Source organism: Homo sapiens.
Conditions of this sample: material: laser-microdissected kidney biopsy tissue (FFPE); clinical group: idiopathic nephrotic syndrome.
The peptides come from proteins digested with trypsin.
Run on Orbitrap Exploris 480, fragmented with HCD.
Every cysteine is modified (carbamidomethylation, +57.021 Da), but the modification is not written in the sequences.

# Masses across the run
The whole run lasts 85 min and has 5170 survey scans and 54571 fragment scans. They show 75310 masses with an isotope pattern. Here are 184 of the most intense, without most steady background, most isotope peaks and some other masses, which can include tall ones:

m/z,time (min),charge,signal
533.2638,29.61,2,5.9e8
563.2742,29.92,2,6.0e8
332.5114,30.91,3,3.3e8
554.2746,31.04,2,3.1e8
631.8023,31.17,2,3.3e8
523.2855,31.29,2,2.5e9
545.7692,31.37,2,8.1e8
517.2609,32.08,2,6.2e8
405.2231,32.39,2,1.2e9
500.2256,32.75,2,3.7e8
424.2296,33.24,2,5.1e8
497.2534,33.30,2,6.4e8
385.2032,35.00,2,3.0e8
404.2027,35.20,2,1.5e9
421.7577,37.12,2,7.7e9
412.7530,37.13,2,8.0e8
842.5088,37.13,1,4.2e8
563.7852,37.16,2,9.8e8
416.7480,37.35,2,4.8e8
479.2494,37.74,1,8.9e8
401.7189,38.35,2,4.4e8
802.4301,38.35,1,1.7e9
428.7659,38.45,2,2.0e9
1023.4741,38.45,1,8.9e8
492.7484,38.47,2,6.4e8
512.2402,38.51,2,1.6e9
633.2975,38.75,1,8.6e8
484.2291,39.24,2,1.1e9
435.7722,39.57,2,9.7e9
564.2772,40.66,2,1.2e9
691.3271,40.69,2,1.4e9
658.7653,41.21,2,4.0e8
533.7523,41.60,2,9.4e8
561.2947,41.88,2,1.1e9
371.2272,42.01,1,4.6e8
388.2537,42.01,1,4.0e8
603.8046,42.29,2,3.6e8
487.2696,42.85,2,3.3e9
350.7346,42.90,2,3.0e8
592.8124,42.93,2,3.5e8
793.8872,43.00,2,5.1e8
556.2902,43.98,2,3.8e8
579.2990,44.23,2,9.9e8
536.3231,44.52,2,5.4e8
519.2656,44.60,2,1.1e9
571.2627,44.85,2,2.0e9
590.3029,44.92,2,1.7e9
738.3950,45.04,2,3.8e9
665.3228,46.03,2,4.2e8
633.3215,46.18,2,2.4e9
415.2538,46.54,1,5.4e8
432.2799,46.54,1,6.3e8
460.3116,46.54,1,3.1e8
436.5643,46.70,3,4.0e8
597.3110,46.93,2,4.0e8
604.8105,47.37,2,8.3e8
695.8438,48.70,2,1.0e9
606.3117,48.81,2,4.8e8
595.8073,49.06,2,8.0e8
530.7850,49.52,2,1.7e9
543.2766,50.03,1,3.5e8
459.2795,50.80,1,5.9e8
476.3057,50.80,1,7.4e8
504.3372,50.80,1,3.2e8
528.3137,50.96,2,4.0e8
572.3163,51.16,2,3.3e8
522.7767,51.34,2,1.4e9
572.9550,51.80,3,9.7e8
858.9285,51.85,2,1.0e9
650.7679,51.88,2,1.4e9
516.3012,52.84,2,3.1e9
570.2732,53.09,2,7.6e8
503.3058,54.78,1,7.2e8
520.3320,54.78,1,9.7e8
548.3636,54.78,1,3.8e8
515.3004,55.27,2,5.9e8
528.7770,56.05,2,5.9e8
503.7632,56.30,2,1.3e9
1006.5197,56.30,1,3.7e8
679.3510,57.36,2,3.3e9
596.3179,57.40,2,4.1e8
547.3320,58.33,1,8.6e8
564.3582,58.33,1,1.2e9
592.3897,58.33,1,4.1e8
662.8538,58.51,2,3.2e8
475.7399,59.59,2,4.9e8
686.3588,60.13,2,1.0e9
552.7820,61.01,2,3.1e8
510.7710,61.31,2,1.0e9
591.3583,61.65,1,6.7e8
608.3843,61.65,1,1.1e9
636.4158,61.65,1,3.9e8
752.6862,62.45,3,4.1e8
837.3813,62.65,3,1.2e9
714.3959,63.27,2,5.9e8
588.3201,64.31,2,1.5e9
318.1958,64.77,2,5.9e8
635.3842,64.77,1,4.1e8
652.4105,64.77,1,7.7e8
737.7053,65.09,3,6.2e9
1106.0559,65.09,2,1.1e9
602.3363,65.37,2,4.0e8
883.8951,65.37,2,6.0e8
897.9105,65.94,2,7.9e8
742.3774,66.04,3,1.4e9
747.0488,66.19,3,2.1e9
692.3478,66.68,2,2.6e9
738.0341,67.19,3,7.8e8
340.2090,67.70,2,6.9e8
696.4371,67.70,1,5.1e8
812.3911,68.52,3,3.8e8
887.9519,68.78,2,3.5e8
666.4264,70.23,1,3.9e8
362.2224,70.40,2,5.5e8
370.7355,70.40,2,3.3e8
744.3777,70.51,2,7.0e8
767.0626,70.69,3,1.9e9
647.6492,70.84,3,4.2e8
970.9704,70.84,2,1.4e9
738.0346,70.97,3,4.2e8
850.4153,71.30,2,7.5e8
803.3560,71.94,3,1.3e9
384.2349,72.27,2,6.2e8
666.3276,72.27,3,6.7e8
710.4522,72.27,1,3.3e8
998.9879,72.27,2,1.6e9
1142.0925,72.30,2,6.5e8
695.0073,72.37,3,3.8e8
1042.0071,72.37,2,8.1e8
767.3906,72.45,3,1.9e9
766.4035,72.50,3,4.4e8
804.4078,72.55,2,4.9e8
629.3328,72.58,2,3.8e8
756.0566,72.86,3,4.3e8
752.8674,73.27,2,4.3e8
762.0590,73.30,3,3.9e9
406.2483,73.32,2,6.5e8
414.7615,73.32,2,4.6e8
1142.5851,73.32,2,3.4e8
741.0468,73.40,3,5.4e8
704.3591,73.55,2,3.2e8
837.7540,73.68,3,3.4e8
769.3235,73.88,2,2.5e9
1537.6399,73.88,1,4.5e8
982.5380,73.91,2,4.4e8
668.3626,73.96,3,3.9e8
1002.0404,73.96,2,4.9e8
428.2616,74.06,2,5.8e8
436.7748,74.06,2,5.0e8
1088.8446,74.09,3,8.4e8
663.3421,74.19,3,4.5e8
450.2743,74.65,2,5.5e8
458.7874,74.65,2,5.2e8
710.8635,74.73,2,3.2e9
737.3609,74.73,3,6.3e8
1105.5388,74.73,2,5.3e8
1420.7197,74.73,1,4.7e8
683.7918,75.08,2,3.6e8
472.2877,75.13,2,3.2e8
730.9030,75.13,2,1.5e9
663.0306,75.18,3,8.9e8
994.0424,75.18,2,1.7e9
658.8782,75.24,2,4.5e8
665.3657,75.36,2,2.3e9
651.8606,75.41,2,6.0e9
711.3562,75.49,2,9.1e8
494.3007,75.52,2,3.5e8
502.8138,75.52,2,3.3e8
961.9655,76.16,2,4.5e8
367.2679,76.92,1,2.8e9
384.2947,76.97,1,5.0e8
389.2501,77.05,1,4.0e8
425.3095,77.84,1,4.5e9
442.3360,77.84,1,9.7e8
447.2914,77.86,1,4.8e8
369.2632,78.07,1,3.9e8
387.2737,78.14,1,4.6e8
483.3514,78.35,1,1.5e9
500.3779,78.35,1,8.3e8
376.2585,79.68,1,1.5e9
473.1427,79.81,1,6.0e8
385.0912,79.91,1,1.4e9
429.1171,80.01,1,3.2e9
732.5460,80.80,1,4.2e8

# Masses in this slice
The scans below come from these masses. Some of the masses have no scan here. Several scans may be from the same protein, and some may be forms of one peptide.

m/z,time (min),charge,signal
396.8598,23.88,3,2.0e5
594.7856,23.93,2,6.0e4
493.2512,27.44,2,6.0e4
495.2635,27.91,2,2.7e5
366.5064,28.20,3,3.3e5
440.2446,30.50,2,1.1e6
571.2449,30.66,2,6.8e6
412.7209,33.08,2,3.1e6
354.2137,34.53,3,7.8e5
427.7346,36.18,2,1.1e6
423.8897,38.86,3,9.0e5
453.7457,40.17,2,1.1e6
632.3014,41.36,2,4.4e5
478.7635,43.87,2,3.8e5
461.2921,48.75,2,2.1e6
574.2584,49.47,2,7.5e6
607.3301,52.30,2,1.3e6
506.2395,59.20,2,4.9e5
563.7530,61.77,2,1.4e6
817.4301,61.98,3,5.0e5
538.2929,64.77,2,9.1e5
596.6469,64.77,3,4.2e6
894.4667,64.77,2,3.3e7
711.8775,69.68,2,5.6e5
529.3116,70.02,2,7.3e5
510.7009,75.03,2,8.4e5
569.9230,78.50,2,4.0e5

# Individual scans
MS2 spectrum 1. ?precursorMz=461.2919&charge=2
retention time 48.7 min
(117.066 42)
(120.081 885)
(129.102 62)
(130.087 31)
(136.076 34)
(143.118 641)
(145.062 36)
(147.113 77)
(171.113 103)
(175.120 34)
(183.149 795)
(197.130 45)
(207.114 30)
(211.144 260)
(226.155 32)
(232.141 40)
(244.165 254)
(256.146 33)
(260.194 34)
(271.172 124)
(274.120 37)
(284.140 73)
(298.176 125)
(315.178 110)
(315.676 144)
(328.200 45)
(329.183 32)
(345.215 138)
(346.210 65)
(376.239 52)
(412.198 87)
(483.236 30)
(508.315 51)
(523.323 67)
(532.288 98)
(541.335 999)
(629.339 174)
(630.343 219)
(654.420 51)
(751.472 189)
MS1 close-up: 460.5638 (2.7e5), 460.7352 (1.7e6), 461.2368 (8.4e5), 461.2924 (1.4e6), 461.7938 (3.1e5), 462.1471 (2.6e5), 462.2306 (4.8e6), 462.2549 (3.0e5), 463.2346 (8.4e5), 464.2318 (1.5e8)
Matches: {"GIPIPVTPK": 0.99}
Protein: Argininosuccinate synthase (ASS1, P00966)
Fragment annotation:
129.102	y1-18
130.087	y1-17
143.118	a2
147.113	y1
171.113	b2
183.149	IP-28 internal
197.130	PV internal
211.144	IP internal
226.155	y2-18
244.165	y2
271.172	y5^2
298.176	PVT internal
345.215	y3
376.239	y7^2
508.315	PIPVT internal
523.323	y5-18
541.335	y5
654.420	y6
751.472	y7

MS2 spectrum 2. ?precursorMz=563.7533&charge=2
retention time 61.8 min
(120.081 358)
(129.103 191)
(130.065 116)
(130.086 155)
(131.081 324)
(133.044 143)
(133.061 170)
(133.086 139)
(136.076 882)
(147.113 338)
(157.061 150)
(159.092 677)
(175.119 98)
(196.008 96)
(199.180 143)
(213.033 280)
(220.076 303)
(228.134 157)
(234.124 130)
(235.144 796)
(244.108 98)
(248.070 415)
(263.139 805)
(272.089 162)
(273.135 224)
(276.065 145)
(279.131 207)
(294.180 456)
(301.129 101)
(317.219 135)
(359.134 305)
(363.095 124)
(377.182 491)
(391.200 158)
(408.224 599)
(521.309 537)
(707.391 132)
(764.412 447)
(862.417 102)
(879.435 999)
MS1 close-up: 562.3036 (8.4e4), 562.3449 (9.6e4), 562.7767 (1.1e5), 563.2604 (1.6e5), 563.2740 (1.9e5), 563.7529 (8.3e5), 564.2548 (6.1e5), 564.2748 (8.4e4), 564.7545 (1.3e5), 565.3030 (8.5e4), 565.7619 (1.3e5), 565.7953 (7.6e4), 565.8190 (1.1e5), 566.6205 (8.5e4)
Matches: {"SCDGWLNFK": 0.99}
Protein: Acyl-coenzyme A synthetase ACSM2A, mitochondrial (ACSM2A, Q08AH3) (or a close relative)
Fragment annotation:
120.081	F immonium
129.103	y1-18
130.086	y1-17
133.044	C(cam) immonium
147.113	y1
159.092	W immonium
220.076	a2
228.134	LN internal
244.108	GW internal
248.070	b2
276.065	CD internal
294.180	y2
359.134	DGW internal
363.095	b3
391.200	y3-17
408.224	y3
521.309	y4
707.391	y5
764.412	y6
862.417	y7-17
879.435	y7

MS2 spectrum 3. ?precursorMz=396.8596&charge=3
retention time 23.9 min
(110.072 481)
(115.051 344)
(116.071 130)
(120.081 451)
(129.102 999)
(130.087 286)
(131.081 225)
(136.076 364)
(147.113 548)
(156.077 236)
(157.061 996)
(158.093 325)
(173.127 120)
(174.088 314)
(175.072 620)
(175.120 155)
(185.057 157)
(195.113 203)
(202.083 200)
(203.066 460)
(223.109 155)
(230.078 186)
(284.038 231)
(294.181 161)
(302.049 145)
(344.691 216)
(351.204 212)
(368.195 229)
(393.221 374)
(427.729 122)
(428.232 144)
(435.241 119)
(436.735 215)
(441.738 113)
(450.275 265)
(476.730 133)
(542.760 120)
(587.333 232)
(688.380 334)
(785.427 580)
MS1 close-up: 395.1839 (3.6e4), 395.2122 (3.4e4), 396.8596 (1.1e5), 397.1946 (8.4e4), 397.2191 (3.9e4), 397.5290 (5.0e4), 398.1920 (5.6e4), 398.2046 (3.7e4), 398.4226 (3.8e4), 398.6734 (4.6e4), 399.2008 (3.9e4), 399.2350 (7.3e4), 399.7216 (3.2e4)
Matches: {"SDNSPTHVGFK": 0.99}
Protein: Cubilin (CUBN, O60494)
Fragment annotation:
110.072	H immonium
120.081	F immonium
129.102	y1-18
130.087	y1-17
147.113	y1
174.088	NS-28 internal
175.072	a2
185.057	b2-18
202.083	NS internal
203.066	b2
230.078	DN internal
294.181	y2
344.691	y6^2
351.204	y3
393.221	y7^2
427.729	y8-18^2
436.735	y8^2
450.275	y4
542.760	y10-17^2
587.333	y5
688.380	y6
785.427	y7

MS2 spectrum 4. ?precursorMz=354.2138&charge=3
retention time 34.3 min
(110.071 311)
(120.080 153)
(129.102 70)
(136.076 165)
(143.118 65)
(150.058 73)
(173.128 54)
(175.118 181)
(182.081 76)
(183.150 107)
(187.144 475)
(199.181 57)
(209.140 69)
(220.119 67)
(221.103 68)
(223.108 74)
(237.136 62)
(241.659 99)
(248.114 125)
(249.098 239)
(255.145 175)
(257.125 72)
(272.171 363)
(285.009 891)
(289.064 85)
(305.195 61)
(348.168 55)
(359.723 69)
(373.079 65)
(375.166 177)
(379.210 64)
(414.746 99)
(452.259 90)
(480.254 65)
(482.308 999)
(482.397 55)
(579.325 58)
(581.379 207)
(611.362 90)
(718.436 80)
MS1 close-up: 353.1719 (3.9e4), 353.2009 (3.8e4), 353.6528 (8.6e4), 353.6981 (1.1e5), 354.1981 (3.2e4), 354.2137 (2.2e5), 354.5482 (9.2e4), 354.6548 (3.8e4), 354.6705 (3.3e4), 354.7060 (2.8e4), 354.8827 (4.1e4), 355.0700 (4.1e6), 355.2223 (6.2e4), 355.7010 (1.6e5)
Matches: {"TLQHVPIPR": 0.99}
Protein: Glycine N-acyltransferase (GLYAT, Q6IB77)
Fragment annotation:
110.071	H immonium
175.118	y1
187.144	a2
209.140	HV-28 internal
237.136	HV internal
241.659	y4^2
255.145	y2-17
272.171	y2
359.723	y6^2
379.210	LQH internal
452.259	a4
480.254	b4
482.308	y4
579.325	b5
581.379	y5
718.436	y6

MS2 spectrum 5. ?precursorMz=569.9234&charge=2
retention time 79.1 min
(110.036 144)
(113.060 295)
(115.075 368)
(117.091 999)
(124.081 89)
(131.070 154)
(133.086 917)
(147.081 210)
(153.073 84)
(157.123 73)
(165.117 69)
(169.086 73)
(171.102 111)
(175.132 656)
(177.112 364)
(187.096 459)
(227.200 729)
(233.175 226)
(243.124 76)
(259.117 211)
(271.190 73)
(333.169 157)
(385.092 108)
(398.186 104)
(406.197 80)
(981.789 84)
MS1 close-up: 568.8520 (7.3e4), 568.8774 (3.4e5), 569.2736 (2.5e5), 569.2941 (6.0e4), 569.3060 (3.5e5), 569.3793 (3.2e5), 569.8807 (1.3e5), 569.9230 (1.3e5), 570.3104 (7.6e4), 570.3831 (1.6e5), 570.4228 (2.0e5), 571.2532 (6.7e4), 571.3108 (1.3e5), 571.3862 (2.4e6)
Matches: not identified

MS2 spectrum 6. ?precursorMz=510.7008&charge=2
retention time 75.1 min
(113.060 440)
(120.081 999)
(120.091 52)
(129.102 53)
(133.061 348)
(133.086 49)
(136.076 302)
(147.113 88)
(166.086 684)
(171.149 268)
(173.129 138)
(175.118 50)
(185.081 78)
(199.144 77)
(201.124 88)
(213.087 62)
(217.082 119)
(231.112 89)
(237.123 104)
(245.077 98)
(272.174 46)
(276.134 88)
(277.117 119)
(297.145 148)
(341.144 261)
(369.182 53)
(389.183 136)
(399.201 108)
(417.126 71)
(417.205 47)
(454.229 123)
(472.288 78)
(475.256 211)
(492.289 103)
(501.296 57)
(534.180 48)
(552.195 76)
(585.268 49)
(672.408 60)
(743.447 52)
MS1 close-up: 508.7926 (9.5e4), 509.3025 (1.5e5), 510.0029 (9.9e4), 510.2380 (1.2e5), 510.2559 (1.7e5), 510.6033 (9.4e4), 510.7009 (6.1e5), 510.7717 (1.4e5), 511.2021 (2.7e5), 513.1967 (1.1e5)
Matches: {"DEDGYFQF": 0.45}
Protein: Acyl-coenzyme A synthetase ACSM2A, mitochondrial (ACSM2A, Q08AH3) (or a close relative), if the peptide is right
Fragment annotation:
120.081	F immonium
136.076	Y immonium
166.086	y1
217.082	a2
245.077	b2
276.134	y2-18
277.117	y2-17
417.126	b4

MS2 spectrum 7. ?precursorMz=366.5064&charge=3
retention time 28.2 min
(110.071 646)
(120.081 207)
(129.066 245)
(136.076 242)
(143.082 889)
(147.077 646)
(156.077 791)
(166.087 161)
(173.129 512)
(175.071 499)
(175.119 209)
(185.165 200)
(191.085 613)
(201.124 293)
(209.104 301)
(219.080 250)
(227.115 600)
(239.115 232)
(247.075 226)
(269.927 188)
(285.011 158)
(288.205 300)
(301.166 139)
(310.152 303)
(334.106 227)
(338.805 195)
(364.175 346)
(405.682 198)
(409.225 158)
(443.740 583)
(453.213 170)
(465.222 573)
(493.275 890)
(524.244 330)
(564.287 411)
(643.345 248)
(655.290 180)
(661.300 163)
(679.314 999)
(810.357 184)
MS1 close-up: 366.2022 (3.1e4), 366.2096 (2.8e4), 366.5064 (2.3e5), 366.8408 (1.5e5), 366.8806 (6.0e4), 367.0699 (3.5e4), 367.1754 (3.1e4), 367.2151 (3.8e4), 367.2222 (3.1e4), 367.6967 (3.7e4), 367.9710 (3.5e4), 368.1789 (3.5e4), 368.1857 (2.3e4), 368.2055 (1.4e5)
Matches: {"LSSMDVTHAH": 0.99}
Protein: Glycine N-acyltransferase (GLYAT, Q6IB77)
Fragment annotation:
110.071	H immonium
156.077	y1
173.129	a2
201.124	b2
209.104	y2-18
227.115	y2
310.152	THA internal
334.106	SMD internal
364.175	y3
405.682	y7^2
453.213	DVTH internal
465.222	y4
564.287	y5
661.300	y6-18
679.314	y6
810.357	y7

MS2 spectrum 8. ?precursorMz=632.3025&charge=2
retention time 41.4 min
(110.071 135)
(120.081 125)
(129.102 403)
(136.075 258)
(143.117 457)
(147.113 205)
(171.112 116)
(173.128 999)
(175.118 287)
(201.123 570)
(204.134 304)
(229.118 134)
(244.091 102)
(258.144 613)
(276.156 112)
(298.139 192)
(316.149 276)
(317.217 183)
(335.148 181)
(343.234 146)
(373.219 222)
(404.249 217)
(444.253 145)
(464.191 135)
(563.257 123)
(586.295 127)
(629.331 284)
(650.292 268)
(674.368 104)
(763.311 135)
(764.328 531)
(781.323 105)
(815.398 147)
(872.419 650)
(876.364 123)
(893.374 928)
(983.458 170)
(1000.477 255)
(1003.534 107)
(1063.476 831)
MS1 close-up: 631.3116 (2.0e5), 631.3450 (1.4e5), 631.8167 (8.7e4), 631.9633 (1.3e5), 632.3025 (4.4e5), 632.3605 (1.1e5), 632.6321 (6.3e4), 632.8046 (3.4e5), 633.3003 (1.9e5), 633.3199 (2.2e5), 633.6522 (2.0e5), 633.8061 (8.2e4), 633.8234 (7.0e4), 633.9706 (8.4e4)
Matches: {"SLGIENSVECR": 0.99}
Protein: Cubilin (CUBN, O60494)
Fragment annotation:
143.117	LG-28 internal
171.112	LG internal
173.128	a2
175.118	y1
201.123	b2
229.118	VE internal
244.091	EN internal
258.144	b3
298.139	SVE-18 internal
316.149	SVE internal
335.148	y2
464.191	y3
563.257	y4
650.292	y5
764.328	y6
893.374	y7
1063.476	y9

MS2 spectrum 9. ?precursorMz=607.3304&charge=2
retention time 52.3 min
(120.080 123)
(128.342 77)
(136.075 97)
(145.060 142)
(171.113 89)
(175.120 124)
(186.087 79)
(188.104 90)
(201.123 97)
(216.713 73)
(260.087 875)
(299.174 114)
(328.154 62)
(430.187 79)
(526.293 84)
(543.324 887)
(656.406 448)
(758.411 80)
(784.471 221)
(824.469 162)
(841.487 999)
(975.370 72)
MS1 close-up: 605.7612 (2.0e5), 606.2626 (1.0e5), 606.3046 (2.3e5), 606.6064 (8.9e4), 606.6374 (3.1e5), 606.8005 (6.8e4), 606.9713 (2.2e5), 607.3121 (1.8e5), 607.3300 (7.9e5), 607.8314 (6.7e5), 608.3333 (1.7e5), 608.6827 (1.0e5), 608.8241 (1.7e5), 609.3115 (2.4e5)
Matches: {"SGDLGQLPTGIR": 0.99}
Protein: Phosphoenolpyruvate carboxykinase [GTP], mitochondrial (PCK2, Q16822)
Fragment annotation:
145.060	b2
171.113	LG internal
175.120	y1
186.087	GQ internal
260.087	b3
526.293	y5-17
543.324	y5
656.406	y6
784.471	y7
824.469	y8-17
841.487	y8

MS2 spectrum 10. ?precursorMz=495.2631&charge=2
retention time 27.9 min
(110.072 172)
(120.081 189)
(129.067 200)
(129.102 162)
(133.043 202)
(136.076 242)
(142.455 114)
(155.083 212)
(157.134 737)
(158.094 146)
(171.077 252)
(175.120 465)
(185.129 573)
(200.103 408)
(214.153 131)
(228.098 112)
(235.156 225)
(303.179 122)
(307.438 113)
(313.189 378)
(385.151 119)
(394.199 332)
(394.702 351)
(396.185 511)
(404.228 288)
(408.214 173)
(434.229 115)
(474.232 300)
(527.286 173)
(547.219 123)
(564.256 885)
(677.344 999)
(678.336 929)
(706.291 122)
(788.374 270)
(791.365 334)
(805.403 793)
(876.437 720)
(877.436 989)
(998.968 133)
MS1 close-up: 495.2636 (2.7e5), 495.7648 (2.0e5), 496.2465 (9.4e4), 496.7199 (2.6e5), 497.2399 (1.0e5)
Matches: {"IAQLCTQR": 0.99}
Protein: Cubilin (CUBN, O60494)
Fragment annotation:
133.043	C(cam) immonium
157.134	a2
158.094	y1-17
175.120	y1
185.129	b2
200.103	AQ internal
303.179	y2
313.189	b3
394.199	y6-18^2
404.228	y3
564.256	y4
677.344	y5
788.374	y6-17
805.403	y6
876.437	y7

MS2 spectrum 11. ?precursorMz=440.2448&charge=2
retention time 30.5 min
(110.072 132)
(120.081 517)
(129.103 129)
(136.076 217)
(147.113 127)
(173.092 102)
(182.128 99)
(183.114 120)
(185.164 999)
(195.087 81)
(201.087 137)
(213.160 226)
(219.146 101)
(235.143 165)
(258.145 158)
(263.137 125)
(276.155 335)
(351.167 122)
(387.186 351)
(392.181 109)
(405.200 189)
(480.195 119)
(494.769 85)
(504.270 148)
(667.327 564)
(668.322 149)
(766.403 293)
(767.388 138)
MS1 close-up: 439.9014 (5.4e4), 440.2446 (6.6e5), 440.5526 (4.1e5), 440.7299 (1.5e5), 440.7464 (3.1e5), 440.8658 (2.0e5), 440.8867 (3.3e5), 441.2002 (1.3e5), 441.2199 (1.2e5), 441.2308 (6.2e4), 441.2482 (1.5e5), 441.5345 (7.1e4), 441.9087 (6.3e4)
Matches: {"IVYVEEK": 0.99}
Protein: Protein-glutamine gamma-glutamyltransferase K (TGM1, P22735)
Fragment annotation:
129.103	y1-18
136.076	Y immonium
147.113	y1
185.164	a2
213.160	b2
235.143	VY-28 internal
258.145	y2-18
263.137	VY internal
276.155	y2
387.186	y3-18
392.181	YVE internal
405.200	y3
504.270	y4
667.327	y5
766.403	y6

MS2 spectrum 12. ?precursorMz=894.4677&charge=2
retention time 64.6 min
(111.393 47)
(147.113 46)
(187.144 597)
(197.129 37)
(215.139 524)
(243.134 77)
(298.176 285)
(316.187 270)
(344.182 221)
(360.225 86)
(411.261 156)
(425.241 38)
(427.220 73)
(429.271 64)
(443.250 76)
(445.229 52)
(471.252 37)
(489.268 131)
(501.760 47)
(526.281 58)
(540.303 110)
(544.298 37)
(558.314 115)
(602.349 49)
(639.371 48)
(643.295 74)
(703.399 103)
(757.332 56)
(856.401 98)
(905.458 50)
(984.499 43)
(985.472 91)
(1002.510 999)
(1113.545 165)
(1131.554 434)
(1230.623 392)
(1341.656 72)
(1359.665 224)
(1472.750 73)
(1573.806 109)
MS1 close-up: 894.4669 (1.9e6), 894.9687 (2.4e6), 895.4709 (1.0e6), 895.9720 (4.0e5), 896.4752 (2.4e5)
Matches: {"TITLEVEPSDTIENVK": 0.99}
Protein: Ubiquitin-ribosomal protein eL40 fusion protein (UBA52, P62987) (or a close relative)
Fragment annotation:
147.113	y1
187.144	a2
197.129	b2-18
215.139	b2
243.134	LE internal
298.176	b3-18
316.187	b3
344.182	TLE internal
360.225	y3
411.261	b4-18
429.271	b4
443.250	TLEV internal
471.252	y4-18
489.268	y4
501.760	y9^2
540.303	b5-18
558.314	b5
602.349	y5
639.371	b6-18
643.295	PSDTIE internal
703.399	y6
905.458	y8
984.499	y9-18
1002.510	y9
1113.545	y10-18
1131.554	y10
1230.623	y11
1341.656	y12-18
1359.665	y12
1472.750	y13
1573.806	y14

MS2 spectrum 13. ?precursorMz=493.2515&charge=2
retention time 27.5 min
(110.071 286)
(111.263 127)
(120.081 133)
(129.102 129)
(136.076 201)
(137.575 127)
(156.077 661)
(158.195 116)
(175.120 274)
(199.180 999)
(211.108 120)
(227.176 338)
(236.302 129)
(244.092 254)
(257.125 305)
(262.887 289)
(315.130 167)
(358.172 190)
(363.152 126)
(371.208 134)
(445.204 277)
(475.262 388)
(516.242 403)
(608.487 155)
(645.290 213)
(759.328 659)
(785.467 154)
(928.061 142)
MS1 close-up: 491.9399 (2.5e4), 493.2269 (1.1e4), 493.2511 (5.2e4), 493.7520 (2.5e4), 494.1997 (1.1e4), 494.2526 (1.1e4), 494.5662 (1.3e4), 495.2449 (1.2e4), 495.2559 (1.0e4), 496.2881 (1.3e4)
Matches: {"LLNEASTTH": 0.99}
Protein: Acyl-coenzyme A synthetase ACSM2A, mitochondrial (ACSM2A, Q08AH3) (or a close relative)
Fragment annotation:
110.071	H immonium
156.077	y1
199.180	a2
227.176	b2
244.092	NE internal
257.125	y2
315.130	NEA internal
358.172	y3
445.204	y4
516.242	y5
645.290	y6
759.328	y7

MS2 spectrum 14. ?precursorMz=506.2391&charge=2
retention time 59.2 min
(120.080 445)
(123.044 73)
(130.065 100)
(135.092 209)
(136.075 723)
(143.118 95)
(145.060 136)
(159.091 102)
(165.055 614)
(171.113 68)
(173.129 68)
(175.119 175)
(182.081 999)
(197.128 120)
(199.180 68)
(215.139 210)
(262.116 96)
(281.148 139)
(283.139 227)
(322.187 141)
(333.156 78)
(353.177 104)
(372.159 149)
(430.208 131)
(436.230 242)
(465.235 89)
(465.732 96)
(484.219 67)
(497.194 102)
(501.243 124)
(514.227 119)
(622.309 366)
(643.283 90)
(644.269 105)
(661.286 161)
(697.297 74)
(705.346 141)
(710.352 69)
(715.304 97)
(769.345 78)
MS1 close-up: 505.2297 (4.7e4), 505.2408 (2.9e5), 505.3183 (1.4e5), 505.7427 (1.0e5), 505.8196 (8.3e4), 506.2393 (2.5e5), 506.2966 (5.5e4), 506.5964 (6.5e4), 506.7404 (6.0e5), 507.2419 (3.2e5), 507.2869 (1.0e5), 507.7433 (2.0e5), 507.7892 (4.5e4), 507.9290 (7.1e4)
Matches: {"ELM(ox)WNFR": 0.99}
Protein: Acyl-coenzyme A synthetase ACSM2A, mitochondrial (ACSM2A, Q08AH3) (or a close relative)
Fragment annotation:
120.080	F immonium
159.091	W immonium
175.119	y1
215.139	a2
322.187	y2
372.159	b3-18
436.230	y3
622.309	y4
705.346	y5-64
769.345	y5

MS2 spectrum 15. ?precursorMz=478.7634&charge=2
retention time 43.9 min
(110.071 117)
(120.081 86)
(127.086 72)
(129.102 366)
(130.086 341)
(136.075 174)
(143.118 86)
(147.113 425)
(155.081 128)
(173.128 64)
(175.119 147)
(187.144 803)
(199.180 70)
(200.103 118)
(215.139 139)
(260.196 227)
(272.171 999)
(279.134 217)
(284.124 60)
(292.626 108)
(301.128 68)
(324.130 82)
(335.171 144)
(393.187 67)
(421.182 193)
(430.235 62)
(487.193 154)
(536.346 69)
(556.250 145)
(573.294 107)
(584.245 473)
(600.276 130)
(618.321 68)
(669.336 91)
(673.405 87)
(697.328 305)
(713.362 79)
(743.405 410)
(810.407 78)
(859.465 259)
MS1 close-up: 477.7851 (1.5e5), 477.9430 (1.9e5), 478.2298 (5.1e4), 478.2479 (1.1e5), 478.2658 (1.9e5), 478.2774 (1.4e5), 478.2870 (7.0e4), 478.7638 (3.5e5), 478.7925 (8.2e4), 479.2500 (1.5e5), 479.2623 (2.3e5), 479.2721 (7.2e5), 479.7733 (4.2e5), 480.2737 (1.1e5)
Matches: {"PGEHYILK": 0.99}
Protein: Arginase-1 (ARG1, P05089)
Fragment annotation:
110.071	H immonium
127.086	a2
129.102	y1-18
130.086	y1-17
136.075	Y immonium
147.113	y1
155.081	b2
260.196	y2
284.124	b3
292.626	b5^2
301.128	HY internal
324.130	GEH internal
393.187	a4
421.182	b4
430.235	y7^2
487.193	GEHY internal
536.346	y4
556.250	a5
584.245	b5
669.336	a6
673.405	y5
697.328	b6
810.407	b7
859.465	y7

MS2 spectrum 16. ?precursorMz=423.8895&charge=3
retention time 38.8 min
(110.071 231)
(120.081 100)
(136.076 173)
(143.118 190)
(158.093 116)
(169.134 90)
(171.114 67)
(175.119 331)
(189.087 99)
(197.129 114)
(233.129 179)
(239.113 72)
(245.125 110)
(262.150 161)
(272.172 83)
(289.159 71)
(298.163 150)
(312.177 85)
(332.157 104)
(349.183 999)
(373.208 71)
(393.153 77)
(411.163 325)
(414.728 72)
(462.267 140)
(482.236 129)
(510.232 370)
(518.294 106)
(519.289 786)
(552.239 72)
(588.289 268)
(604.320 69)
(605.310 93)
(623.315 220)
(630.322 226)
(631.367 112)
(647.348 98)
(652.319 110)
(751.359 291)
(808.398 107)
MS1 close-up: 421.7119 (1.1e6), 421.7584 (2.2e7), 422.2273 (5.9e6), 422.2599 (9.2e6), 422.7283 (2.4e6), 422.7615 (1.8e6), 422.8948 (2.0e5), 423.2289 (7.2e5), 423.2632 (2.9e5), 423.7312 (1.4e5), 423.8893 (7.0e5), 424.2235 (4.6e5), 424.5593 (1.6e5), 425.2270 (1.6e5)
Matches: {"DGTHVLQGLSSR": 0.99}
Protein: Ubiquitin thioesterase OTU1 (YOD1, Q5VVQ6)
Fragment annotation:
110.071	H immonium
143.118	GL-28 internal
158.093	y1-17
171.114	GL internal
175.119	y1
239.113	TH internal
245.125	y2-17
262.150	y2
332.157	y3-17
349.183	y3
393.153	b4-18
411.163	b4
462.267	y4
482.236	a5
510.232	b5
519.289	y5
605.310	b6-18
623.315	b6
630.322	y6-17
647.348	y6
808.398	b8

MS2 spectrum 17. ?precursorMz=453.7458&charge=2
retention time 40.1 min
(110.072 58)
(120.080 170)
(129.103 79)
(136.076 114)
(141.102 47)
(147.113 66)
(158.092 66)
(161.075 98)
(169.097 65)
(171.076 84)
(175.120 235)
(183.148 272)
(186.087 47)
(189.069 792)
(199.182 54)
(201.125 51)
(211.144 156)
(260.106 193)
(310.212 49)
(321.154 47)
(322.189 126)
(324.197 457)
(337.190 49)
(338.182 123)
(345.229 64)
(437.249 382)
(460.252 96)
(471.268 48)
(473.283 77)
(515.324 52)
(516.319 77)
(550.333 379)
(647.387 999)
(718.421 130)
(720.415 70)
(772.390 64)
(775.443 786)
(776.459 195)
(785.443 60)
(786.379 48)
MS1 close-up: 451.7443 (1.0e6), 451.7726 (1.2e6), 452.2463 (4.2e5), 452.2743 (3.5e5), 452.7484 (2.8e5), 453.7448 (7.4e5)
Matches: {"MGAPIVYR": 0.99}
Protein: Acyl-coenzyme A synthetase ACSM2A, mitochondrial (ACSM2A, Q08AH3) (or a close relative)
Fragment annotation:
136.076	Y immonium
141.102	AP-28 internal
158.092	y1-17
161.075	a2
169.097	AP internal
175.120	y1
183.148	PI-28 internal
189.069	b2
211.144	PI internal
260.106	b3
310.212	PIV internal
321.154	y2-17
324.197	y5^2
338.182	y2
437.249	y3
550.333	y4
647.387	y5
718.421	y6
775.443	y7

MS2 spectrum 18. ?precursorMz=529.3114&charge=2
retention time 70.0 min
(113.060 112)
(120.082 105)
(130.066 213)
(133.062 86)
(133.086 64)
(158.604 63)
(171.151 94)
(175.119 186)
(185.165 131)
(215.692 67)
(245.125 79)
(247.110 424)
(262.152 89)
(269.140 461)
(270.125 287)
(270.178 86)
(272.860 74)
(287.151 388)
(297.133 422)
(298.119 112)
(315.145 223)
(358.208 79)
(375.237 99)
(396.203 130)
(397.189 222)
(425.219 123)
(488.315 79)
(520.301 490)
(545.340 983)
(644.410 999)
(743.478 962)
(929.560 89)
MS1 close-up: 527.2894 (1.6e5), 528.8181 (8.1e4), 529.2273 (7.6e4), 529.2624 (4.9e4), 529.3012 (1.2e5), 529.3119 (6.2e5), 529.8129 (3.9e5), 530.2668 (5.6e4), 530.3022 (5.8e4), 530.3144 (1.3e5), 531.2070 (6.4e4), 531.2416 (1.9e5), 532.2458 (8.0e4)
Matches: {"QWVVGLLSR": 0.99}
Protein: N-acetyltransferase 8 (NAT8, Q9UHE5)
Fragment annotation:
175.119	y1
245.125	y2-17
262.152	y2
287.151	a2
297.133	b2-18
298.119	b2-17
315.145	b2
358.208	y3-17
375.237	y3
396.203	b3-18
397.189	b3-17
488.315	y4
520.301	precursor-18^2
545.340	y5
644.410	y6
743.478	y7
929.560	y8

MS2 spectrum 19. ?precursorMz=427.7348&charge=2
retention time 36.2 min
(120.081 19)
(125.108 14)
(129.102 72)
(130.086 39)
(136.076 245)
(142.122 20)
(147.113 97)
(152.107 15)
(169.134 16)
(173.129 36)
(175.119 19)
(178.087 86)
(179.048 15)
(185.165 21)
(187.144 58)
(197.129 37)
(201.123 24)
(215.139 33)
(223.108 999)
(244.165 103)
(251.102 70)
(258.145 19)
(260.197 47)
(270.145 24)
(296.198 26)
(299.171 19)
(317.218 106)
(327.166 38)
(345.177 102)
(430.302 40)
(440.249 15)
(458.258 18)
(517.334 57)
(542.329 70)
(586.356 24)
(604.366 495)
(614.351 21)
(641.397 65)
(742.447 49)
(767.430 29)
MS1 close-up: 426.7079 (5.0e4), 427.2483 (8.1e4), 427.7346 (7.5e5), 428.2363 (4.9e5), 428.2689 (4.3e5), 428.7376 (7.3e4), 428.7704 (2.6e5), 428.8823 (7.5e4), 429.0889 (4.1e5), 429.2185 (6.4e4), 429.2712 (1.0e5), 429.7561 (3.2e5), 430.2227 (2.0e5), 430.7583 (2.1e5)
Matches: {"SYSSLGLK": 0.99}
Protein: Acyl-coenzyme A synthetase ACSM2A, mitochondrial (ACSM2A, Q08AH3) (or a close relative)
Fragment annotation:
129.102	y1-18
130.086	y1-17
136.076	Y immonium
147.113	y1
173.129	SL-28 internal
201.123	SL internal
223.108	a2
251.102	b2
258.145	SLG internal
260.197	y2
317.218	y3
345.177	SSLG internal
430.302	y4
517.334	y5
586.356	y6-18
604.366	y6
767.430	y7

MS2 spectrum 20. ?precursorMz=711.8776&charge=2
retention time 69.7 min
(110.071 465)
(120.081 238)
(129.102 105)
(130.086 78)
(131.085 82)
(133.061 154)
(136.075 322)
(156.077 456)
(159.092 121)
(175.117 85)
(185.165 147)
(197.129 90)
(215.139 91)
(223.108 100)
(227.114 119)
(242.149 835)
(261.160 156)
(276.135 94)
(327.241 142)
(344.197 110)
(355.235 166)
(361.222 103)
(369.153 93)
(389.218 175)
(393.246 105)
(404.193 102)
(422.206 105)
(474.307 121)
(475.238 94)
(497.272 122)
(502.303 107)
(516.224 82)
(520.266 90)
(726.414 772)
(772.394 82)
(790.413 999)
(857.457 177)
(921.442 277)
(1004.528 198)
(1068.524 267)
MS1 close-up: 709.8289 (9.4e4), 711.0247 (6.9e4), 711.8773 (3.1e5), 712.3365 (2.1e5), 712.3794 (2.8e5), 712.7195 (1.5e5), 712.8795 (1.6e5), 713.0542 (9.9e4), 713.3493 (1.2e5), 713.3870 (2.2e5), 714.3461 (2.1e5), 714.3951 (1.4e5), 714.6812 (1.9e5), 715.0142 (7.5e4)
Matches: {"AGLIFMPGTIQM(ox)K": 0.90}
Protein: Acyl-coenzyme A synthetase ACSM2A, mitochondrial (ACSM2A, Q08AH3) (or a close relative)
Fragment annotation:
120.081	F immonium
129.102	y1-18
130.086	y1-17
242.149	b3
276.135	y2-18
327.241	a4
355.235	b4
422.206	y3
474.307	a5
497.272	PGTIQ internal
502.303	b5
726.414	y7-64
772.394	y7-18
790.413	y7
857.457	y8-64
921.442	y8
1004.528	y9-64
1068.524	y9

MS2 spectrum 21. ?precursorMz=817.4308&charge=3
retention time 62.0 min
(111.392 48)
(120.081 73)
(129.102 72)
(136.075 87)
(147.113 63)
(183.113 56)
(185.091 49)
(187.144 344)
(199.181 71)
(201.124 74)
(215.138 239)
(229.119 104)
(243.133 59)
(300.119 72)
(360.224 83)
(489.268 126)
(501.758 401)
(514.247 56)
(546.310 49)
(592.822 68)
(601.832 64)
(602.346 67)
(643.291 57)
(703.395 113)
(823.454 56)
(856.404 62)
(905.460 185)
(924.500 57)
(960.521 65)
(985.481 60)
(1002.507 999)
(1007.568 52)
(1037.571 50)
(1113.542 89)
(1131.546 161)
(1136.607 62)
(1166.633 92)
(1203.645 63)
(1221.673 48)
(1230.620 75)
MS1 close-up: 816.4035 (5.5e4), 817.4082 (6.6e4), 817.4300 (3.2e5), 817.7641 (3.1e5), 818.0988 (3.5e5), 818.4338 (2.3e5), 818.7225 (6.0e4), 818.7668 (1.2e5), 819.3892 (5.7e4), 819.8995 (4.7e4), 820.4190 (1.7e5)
Compared with scan 12, the neutral mass is about 662.35 Da heavier. Shared peaks include scan 12's y4, y5, y6, y8, y9, y9^2, y10 and y11.
Matches: {"TLTGK(hex)TITLEVEPSDTIENVK": 0.90}
Protein: Ubiquitin-ribosomal protein eL40 fusion protein (UBA52, P62987) (or a close relative)
Fragment annotation:
129.102	y1-18
147.113	y1
185.091	PS internal
187.144	a2
201.124	EV-28 internal
215.138	b2
229.119	EV internal
243.133	LE internal
300.119	PSD internal
360.224	y3
489.268	y4
501.758	y9^2
514.247	PSDTI internal
546.310	b9^2
601.832	b10-18^2
602.346	y5
643.291	PSDTIE internal
703.395	y6
905.460	y8
960.521	b8-18
985.481	y9-17
1002.507	y9
1113.542	y10-18
1131.546	y10
1203.645	b10-17
1230.620	y11

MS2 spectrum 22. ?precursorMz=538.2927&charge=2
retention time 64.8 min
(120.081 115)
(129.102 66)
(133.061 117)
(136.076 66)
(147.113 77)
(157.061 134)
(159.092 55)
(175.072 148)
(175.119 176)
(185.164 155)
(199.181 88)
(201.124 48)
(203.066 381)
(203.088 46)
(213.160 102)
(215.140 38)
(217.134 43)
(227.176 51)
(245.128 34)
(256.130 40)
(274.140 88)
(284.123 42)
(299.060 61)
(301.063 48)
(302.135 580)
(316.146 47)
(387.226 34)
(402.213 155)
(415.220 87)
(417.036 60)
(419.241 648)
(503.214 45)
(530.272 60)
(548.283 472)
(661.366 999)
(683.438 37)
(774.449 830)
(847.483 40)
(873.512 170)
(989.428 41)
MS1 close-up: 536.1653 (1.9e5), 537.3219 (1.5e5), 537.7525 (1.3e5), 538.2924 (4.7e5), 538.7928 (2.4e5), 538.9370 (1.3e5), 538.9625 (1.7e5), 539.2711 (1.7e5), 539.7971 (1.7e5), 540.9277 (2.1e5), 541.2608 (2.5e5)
Matches: {"SDVLLEPFR": 0.99}
Protein: Alpha-methylacyl-CoA racemase (AMACR, Q9UHK6)
Fragment annotation:
120.081	F immonium
175.072	a2
175.119	y1
185.164	VL-28 internal
199.181	LL-28 internal
203.066	b2
213.160	VL internal
217.134	PF-28 internal
227.176	LL internal
245.128	PF internal
274.140	a3
284.123	b3-18
302.135	b3
387.226	a4
402.213	y3-17
415.220	b4
419.241	y3
530.272	y4-18
548.283	y4
661.366	y5
774.449	y6
873.512	y7

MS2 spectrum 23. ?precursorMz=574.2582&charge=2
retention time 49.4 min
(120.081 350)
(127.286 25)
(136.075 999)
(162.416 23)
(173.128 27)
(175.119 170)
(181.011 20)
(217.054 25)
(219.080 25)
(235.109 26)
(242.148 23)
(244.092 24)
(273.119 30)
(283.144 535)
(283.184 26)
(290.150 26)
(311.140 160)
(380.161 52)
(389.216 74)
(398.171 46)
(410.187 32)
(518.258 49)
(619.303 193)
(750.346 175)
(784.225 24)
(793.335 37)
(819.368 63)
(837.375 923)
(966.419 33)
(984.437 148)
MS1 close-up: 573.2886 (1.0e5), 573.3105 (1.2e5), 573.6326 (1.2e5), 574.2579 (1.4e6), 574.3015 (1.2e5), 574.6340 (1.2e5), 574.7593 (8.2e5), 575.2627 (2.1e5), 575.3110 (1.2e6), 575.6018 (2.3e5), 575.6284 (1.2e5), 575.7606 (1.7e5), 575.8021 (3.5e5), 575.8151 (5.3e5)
Matches: {"YFSMTEVDR": 0.99}
Protein: Arginase-1 (ARG1, P05089)
Fragment annotation:
120.081	F immonium
136.075	Y immonium
175.119	y1
219.080	SM internal
235.109	FS internal
273.119	y2-17
283.144	a2
290.150	y2
311.140	b2
380.161	b3-18
389.216	y3
398.171	b3
410.187	y7-18^2
518.258	y4
619.303	y5
750.346	y6
819.368	y7-18
837.375	y7
984.437	y8

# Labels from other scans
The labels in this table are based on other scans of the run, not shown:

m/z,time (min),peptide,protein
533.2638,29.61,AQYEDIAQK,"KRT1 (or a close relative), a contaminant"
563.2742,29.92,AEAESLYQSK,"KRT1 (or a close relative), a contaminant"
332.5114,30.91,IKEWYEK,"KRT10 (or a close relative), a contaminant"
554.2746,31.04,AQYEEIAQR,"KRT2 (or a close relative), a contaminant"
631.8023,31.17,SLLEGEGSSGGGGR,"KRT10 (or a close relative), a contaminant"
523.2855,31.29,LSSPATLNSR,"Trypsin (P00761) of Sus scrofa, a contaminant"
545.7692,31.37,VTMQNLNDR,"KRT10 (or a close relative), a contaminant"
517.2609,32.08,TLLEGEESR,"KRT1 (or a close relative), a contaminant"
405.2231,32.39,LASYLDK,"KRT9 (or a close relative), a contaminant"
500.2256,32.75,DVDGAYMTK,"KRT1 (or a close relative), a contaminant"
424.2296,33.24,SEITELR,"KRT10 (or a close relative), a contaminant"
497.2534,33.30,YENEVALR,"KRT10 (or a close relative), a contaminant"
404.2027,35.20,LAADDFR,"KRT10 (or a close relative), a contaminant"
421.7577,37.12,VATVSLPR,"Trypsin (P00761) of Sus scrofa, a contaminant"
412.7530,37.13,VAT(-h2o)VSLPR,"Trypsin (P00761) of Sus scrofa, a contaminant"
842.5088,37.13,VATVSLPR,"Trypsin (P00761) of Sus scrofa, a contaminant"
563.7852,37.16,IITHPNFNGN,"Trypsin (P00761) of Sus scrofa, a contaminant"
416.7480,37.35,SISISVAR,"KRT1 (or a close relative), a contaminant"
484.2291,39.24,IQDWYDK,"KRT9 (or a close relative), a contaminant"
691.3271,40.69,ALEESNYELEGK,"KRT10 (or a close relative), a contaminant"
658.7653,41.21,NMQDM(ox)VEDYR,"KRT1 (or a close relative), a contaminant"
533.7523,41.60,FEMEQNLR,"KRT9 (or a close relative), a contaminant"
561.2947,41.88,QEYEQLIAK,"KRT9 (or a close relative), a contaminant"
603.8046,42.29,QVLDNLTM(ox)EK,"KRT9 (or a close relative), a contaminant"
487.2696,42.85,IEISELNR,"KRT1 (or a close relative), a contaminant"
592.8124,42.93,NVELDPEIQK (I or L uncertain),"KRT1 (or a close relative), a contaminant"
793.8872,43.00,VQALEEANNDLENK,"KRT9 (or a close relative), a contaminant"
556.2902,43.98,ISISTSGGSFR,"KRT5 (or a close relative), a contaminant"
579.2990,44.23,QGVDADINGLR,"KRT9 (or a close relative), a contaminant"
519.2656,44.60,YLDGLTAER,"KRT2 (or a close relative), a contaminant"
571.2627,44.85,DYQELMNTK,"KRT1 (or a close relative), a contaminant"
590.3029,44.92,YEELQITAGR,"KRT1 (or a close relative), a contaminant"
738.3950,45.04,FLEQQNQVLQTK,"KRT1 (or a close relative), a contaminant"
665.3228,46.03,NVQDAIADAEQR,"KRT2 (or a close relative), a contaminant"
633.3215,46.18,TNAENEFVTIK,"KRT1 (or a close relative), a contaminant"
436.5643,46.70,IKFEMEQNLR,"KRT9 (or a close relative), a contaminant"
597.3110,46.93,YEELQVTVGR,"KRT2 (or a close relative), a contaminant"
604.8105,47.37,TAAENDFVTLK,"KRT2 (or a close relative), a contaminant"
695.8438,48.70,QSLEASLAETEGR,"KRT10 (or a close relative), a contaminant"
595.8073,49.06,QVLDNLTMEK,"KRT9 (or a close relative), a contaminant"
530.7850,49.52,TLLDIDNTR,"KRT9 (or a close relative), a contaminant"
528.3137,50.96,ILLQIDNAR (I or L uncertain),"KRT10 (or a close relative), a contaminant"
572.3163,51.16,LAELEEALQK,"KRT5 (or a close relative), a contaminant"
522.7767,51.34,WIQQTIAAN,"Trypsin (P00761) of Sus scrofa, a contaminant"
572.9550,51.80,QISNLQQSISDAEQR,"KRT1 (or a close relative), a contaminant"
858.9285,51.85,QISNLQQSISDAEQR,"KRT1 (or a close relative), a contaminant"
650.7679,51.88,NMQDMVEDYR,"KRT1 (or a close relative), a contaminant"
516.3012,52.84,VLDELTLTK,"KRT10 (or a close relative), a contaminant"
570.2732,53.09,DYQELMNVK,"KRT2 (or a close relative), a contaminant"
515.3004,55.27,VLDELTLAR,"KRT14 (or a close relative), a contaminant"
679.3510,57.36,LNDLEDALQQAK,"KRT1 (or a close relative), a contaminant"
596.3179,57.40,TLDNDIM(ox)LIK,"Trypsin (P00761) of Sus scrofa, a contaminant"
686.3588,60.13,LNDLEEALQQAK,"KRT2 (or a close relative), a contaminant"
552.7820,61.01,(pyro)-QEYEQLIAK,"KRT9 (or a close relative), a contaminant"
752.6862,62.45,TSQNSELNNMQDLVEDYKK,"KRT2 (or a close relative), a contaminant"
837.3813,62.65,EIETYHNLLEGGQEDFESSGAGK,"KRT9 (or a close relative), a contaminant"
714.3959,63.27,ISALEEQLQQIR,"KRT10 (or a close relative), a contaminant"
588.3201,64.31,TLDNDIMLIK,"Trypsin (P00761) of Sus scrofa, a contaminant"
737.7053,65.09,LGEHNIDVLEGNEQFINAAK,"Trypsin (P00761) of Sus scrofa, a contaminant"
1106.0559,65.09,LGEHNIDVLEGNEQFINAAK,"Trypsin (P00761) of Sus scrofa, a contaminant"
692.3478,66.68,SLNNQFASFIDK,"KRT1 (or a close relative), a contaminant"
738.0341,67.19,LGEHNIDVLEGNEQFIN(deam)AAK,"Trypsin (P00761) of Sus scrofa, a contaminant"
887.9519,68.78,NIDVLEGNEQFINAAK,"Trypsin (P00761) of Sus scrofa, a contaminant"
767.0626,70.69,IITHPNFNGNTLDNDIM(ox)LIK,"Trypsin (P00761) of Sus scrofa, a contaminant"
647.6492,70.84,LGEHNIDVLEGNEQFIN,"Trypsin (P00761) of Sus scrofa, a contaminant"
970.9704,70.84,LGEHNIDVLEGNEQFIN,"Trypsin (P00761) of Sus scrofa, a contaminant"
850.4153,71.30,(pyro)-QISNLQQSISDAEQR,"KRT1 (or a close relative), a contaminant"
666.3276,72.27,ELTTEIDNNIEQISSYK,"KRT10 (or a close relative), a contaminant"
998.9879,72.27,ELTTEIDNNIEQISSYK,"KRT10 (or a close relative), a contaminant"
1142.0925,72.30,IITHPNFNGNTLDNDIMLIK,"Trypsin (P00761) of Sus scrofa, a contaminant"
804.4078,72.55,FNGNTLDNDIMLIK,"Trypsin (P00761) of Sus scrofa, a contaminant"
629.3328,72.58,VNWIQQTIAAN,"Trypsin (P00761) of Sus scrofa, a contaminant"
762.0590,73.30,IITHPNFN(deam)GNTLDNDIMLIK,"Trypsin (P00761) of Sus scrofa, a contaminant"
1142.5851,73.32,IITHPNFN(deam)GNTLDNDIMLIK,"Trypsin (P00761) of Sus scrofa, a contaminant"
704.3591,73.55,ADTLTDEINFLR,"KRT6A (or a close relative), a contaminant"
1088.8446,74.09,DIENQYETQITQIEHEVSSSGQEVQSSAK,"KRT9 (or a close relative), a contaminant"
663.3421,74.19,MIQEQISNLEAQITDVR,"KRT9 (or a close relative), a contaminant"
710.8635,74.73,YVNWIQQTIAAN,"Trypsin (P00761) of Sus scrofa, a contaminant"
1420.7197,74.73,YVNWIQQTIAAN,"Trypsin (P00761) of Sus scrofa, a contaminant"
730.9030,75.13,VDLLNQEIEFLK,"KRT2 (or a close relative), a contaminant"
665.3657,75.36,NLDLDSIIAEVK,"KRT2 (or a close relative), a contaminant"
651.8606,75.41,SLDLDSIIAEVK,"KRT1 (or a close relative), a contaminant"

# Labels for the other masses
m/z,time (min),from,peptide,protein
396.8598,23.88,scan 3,SDNSPTHVGFK,CUBN
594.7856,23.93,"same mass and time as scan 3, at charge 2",SDNSPTHVGFK,CUBN
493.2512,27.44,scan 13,LLNEASTTH,ACSM2A (or a close relative)
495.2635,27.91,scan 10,IAQLCTQR,CUBN
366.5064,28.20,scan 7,LSSMDVTHAH,GLYAT
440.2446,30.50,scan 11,IVYVEEK,TGM1
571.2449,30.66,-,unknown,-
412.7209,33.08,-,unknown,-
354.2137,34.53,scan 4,TLQHVPIPR,GLYAT
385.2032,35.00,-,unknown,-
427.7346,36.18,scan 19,SYSSLGLK,ACSM2A (or a close relative)
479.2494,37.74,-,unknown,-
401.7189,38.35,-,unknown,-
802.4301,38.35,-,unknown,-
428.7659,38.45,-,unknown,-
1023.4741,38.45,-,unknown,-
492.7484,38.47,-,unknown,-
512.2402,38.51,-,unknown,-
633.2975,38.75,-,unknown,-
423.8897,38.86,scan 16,DGTHVLQGLSSR,YOD1
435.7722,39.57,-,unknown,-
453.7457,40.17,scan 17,MGAPIVYR,ACSM2A (or a close relative)
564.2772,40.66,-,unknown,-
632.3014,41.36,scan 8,SLGIENSVECR,CUBN
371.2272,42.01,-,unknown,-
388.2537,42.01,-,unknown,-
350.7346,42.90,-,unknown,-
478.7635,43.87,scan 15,PGEHYILK,ARG1
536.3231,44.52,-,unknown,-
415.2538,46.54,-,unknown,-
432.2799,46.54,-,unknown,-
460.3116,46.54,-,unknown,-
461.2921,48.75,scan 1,GIPIPVTPK,ASS1
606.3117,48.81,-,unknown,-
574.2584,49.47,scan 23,YFSMTEVDR,ARG1
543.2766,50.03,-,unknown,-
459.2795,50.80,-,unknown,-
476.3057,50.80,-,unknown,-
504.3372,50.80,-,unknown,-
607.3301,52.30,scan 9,SGDLGQLPTGIR,PCK2
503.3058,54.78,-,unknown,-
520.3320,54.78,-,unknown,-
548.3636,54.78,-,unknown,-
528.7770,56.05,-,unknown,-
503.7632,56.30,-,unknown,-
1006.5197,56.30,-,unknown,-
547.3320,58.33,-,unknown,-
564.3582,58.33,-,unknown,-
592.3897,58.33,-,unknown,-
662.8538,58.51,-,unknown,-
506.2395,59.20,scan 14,ELM(ox)WNFR,ACSM2A (or a close relative)
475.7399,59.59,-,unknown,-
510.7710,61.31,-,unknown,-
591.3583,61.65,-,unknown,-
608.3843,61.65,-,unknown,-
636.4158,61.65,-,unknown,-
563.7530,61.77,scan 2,SCDGWLNFK,ACSM2A (or a close relative)
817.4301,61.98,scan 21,TLTGK(hex)TITLEVEPSDTIENVK,UBA52 (or a close relative)
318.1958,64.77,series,"likely an ethoxylated polymer, in a series 44.026 Da apart in neutral mass",-
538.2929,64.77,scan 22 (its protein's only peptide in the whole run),SDVLLEPFR,AMACR (rests on one peptide)
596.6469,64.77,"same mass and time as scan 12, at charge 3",TITLEVEPSDTIENVK,UBA52 (or a close relative)
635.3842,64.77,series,"likely an ethoxylated polymer, in a series 44.026 Da apart in neutral mass",-
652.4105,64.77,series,"likely an ethoxylated polymer, in a series 44.026 Da apart in neutral mass",-
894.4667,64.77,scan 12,TITLEVEPSDTIENVK,UBA52 (or a close relative)
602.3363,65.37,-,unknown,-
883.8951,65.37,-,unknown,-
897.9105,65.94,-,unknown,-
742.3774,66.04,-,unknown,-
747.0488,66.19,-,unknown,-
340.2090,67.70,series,"likely an ethoxylated polymer, in a series 44.026 Da apart in neutral mass",-
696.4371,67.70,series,"likely an ethoxylated polymer, in a series 44.026 Da apart in neutral mass",-
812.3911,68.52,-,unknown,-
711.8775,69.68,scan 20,AGLIFMPGTIQM(ox)K,ACSM2A (or a close relative)
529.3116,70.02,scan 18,QWVVGLLSR,NAT8
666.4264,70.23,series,"likely an ethoxylated polymer, in a series 44.026 Da apart in neutral mass",-
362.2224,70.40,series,"likely an ethoxylated polymer, in a series 44.026 Da apart in neutral mass",-
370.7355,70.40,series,"likely an ethoxylated polymer, in a series 44.026 Da apart in neutral mass",-
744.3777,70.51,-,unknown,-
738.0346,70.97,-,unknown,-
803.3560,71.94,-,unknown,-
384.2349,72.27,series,"likely an ethoxylated polymer, in a series 44.026 Da apart in neutral mass",-
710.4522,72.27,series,"likely an ethoxylated polymer, in a series 44.026 Da apart in neutral mass",-
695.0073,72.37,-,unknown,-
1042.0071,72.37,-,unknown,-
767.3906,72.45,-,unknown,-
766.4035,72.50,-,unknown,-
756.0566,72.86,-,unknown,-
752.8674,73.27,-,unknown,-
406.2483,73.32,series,"likely an ethoxylated polymer, in a series 44.026 Da apart in neutral mass",-
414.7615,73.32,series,"likely an ethoxylated polymer, in a series 44.026 Da apart in neutral mass",-
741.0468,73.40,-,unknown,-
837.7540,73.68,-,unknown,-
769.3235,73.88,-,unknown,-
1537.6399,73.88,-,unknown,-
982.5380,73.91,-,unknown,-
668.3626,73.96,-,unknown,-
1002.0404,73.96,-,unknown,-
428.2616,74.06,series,"likely an ethoxylated polymer, in a series 44.026 Da apart in neutral mass",-
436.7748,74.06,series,"likely an ethoxylated polymer, in a series 44.026 Da apart in neutral mass",-
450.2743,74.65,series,"likely an ethoxylated polymer, in a series 44.026 Da apart in neutral mass",-
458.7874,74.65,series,"likely an ethoxylated polymer, in a series 44.026 Da apart in neutral mass",-
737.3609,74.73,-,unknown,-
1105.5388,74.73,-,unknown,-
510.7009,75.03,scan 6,DEDGYFQF (only a guess),"ACSM2A (or a close relative), if the peptide is right"
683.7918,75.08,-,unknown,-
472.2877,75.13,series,"likely an ethoxylated polymer, in a series 44.026 Da apart in neutral mass",-
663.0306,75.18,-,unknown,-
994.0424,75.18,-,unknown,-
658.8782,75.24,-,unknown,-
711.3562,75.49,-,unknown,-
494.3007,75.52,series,"likely an ethoxylated polymer, in a series 44.026 Da apart in neutral mass",-
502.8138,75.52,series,"likely an ethoxylated polymer, in a series 44.026 Da apart in neutral mass",-
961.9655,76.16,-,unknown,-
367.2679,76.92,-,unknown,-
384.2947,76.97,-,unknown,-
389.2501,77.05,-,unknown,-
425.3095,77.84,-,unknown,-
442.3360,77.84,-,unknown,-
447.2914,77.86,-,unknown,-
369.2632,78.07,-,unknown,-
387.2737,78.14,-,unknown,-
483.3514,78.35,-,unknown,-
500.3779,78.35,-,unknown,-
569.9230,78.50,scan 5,unknown,-
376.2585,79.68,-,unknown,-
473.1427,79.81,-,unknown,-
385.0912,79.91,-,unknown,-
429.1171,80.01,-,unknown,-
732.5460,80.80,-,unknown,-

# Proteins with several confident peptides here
- Scans 2, 13, 14, 17, 19 and 20: 6 peptides of Acyl-coenzyme A synthetase ACSM2A, mitochondrial (ACSM2A, Q08AH3). These scans cover residues 78-84, 129-141, 187-195, 197-205, 234-241 and 309-316 of its 577 residues. Each could also come from a close relative. Scan 6 may belong here too.
- Scans 3, 8 and 10: 3 peptides of Cubilin (CUBN, O60494). These scans cover residues 1462-1469, 2318-2328 and 3439-3449 of its 3623 residues.
- Scans 4 and 7: 2 peptides of Glycine N-acyltransferase (GLYAT, Q6IB77). These scans cover residues 170-179 and 278-286 of its 296 residues.
- Scans 12 and 21: 2 peptides of Ubiquitin-ribosomal protein eL40 fusion protein (UBA52, P62987). These scans cover residues 7-27 of its 128 residues. Each could also come from a close relative.
- Scans 15 and 23: 2 peptides of Arginase-1 (ARG1, P05089). These scans cover residues 184-191 and 197-205 of its 322 residues.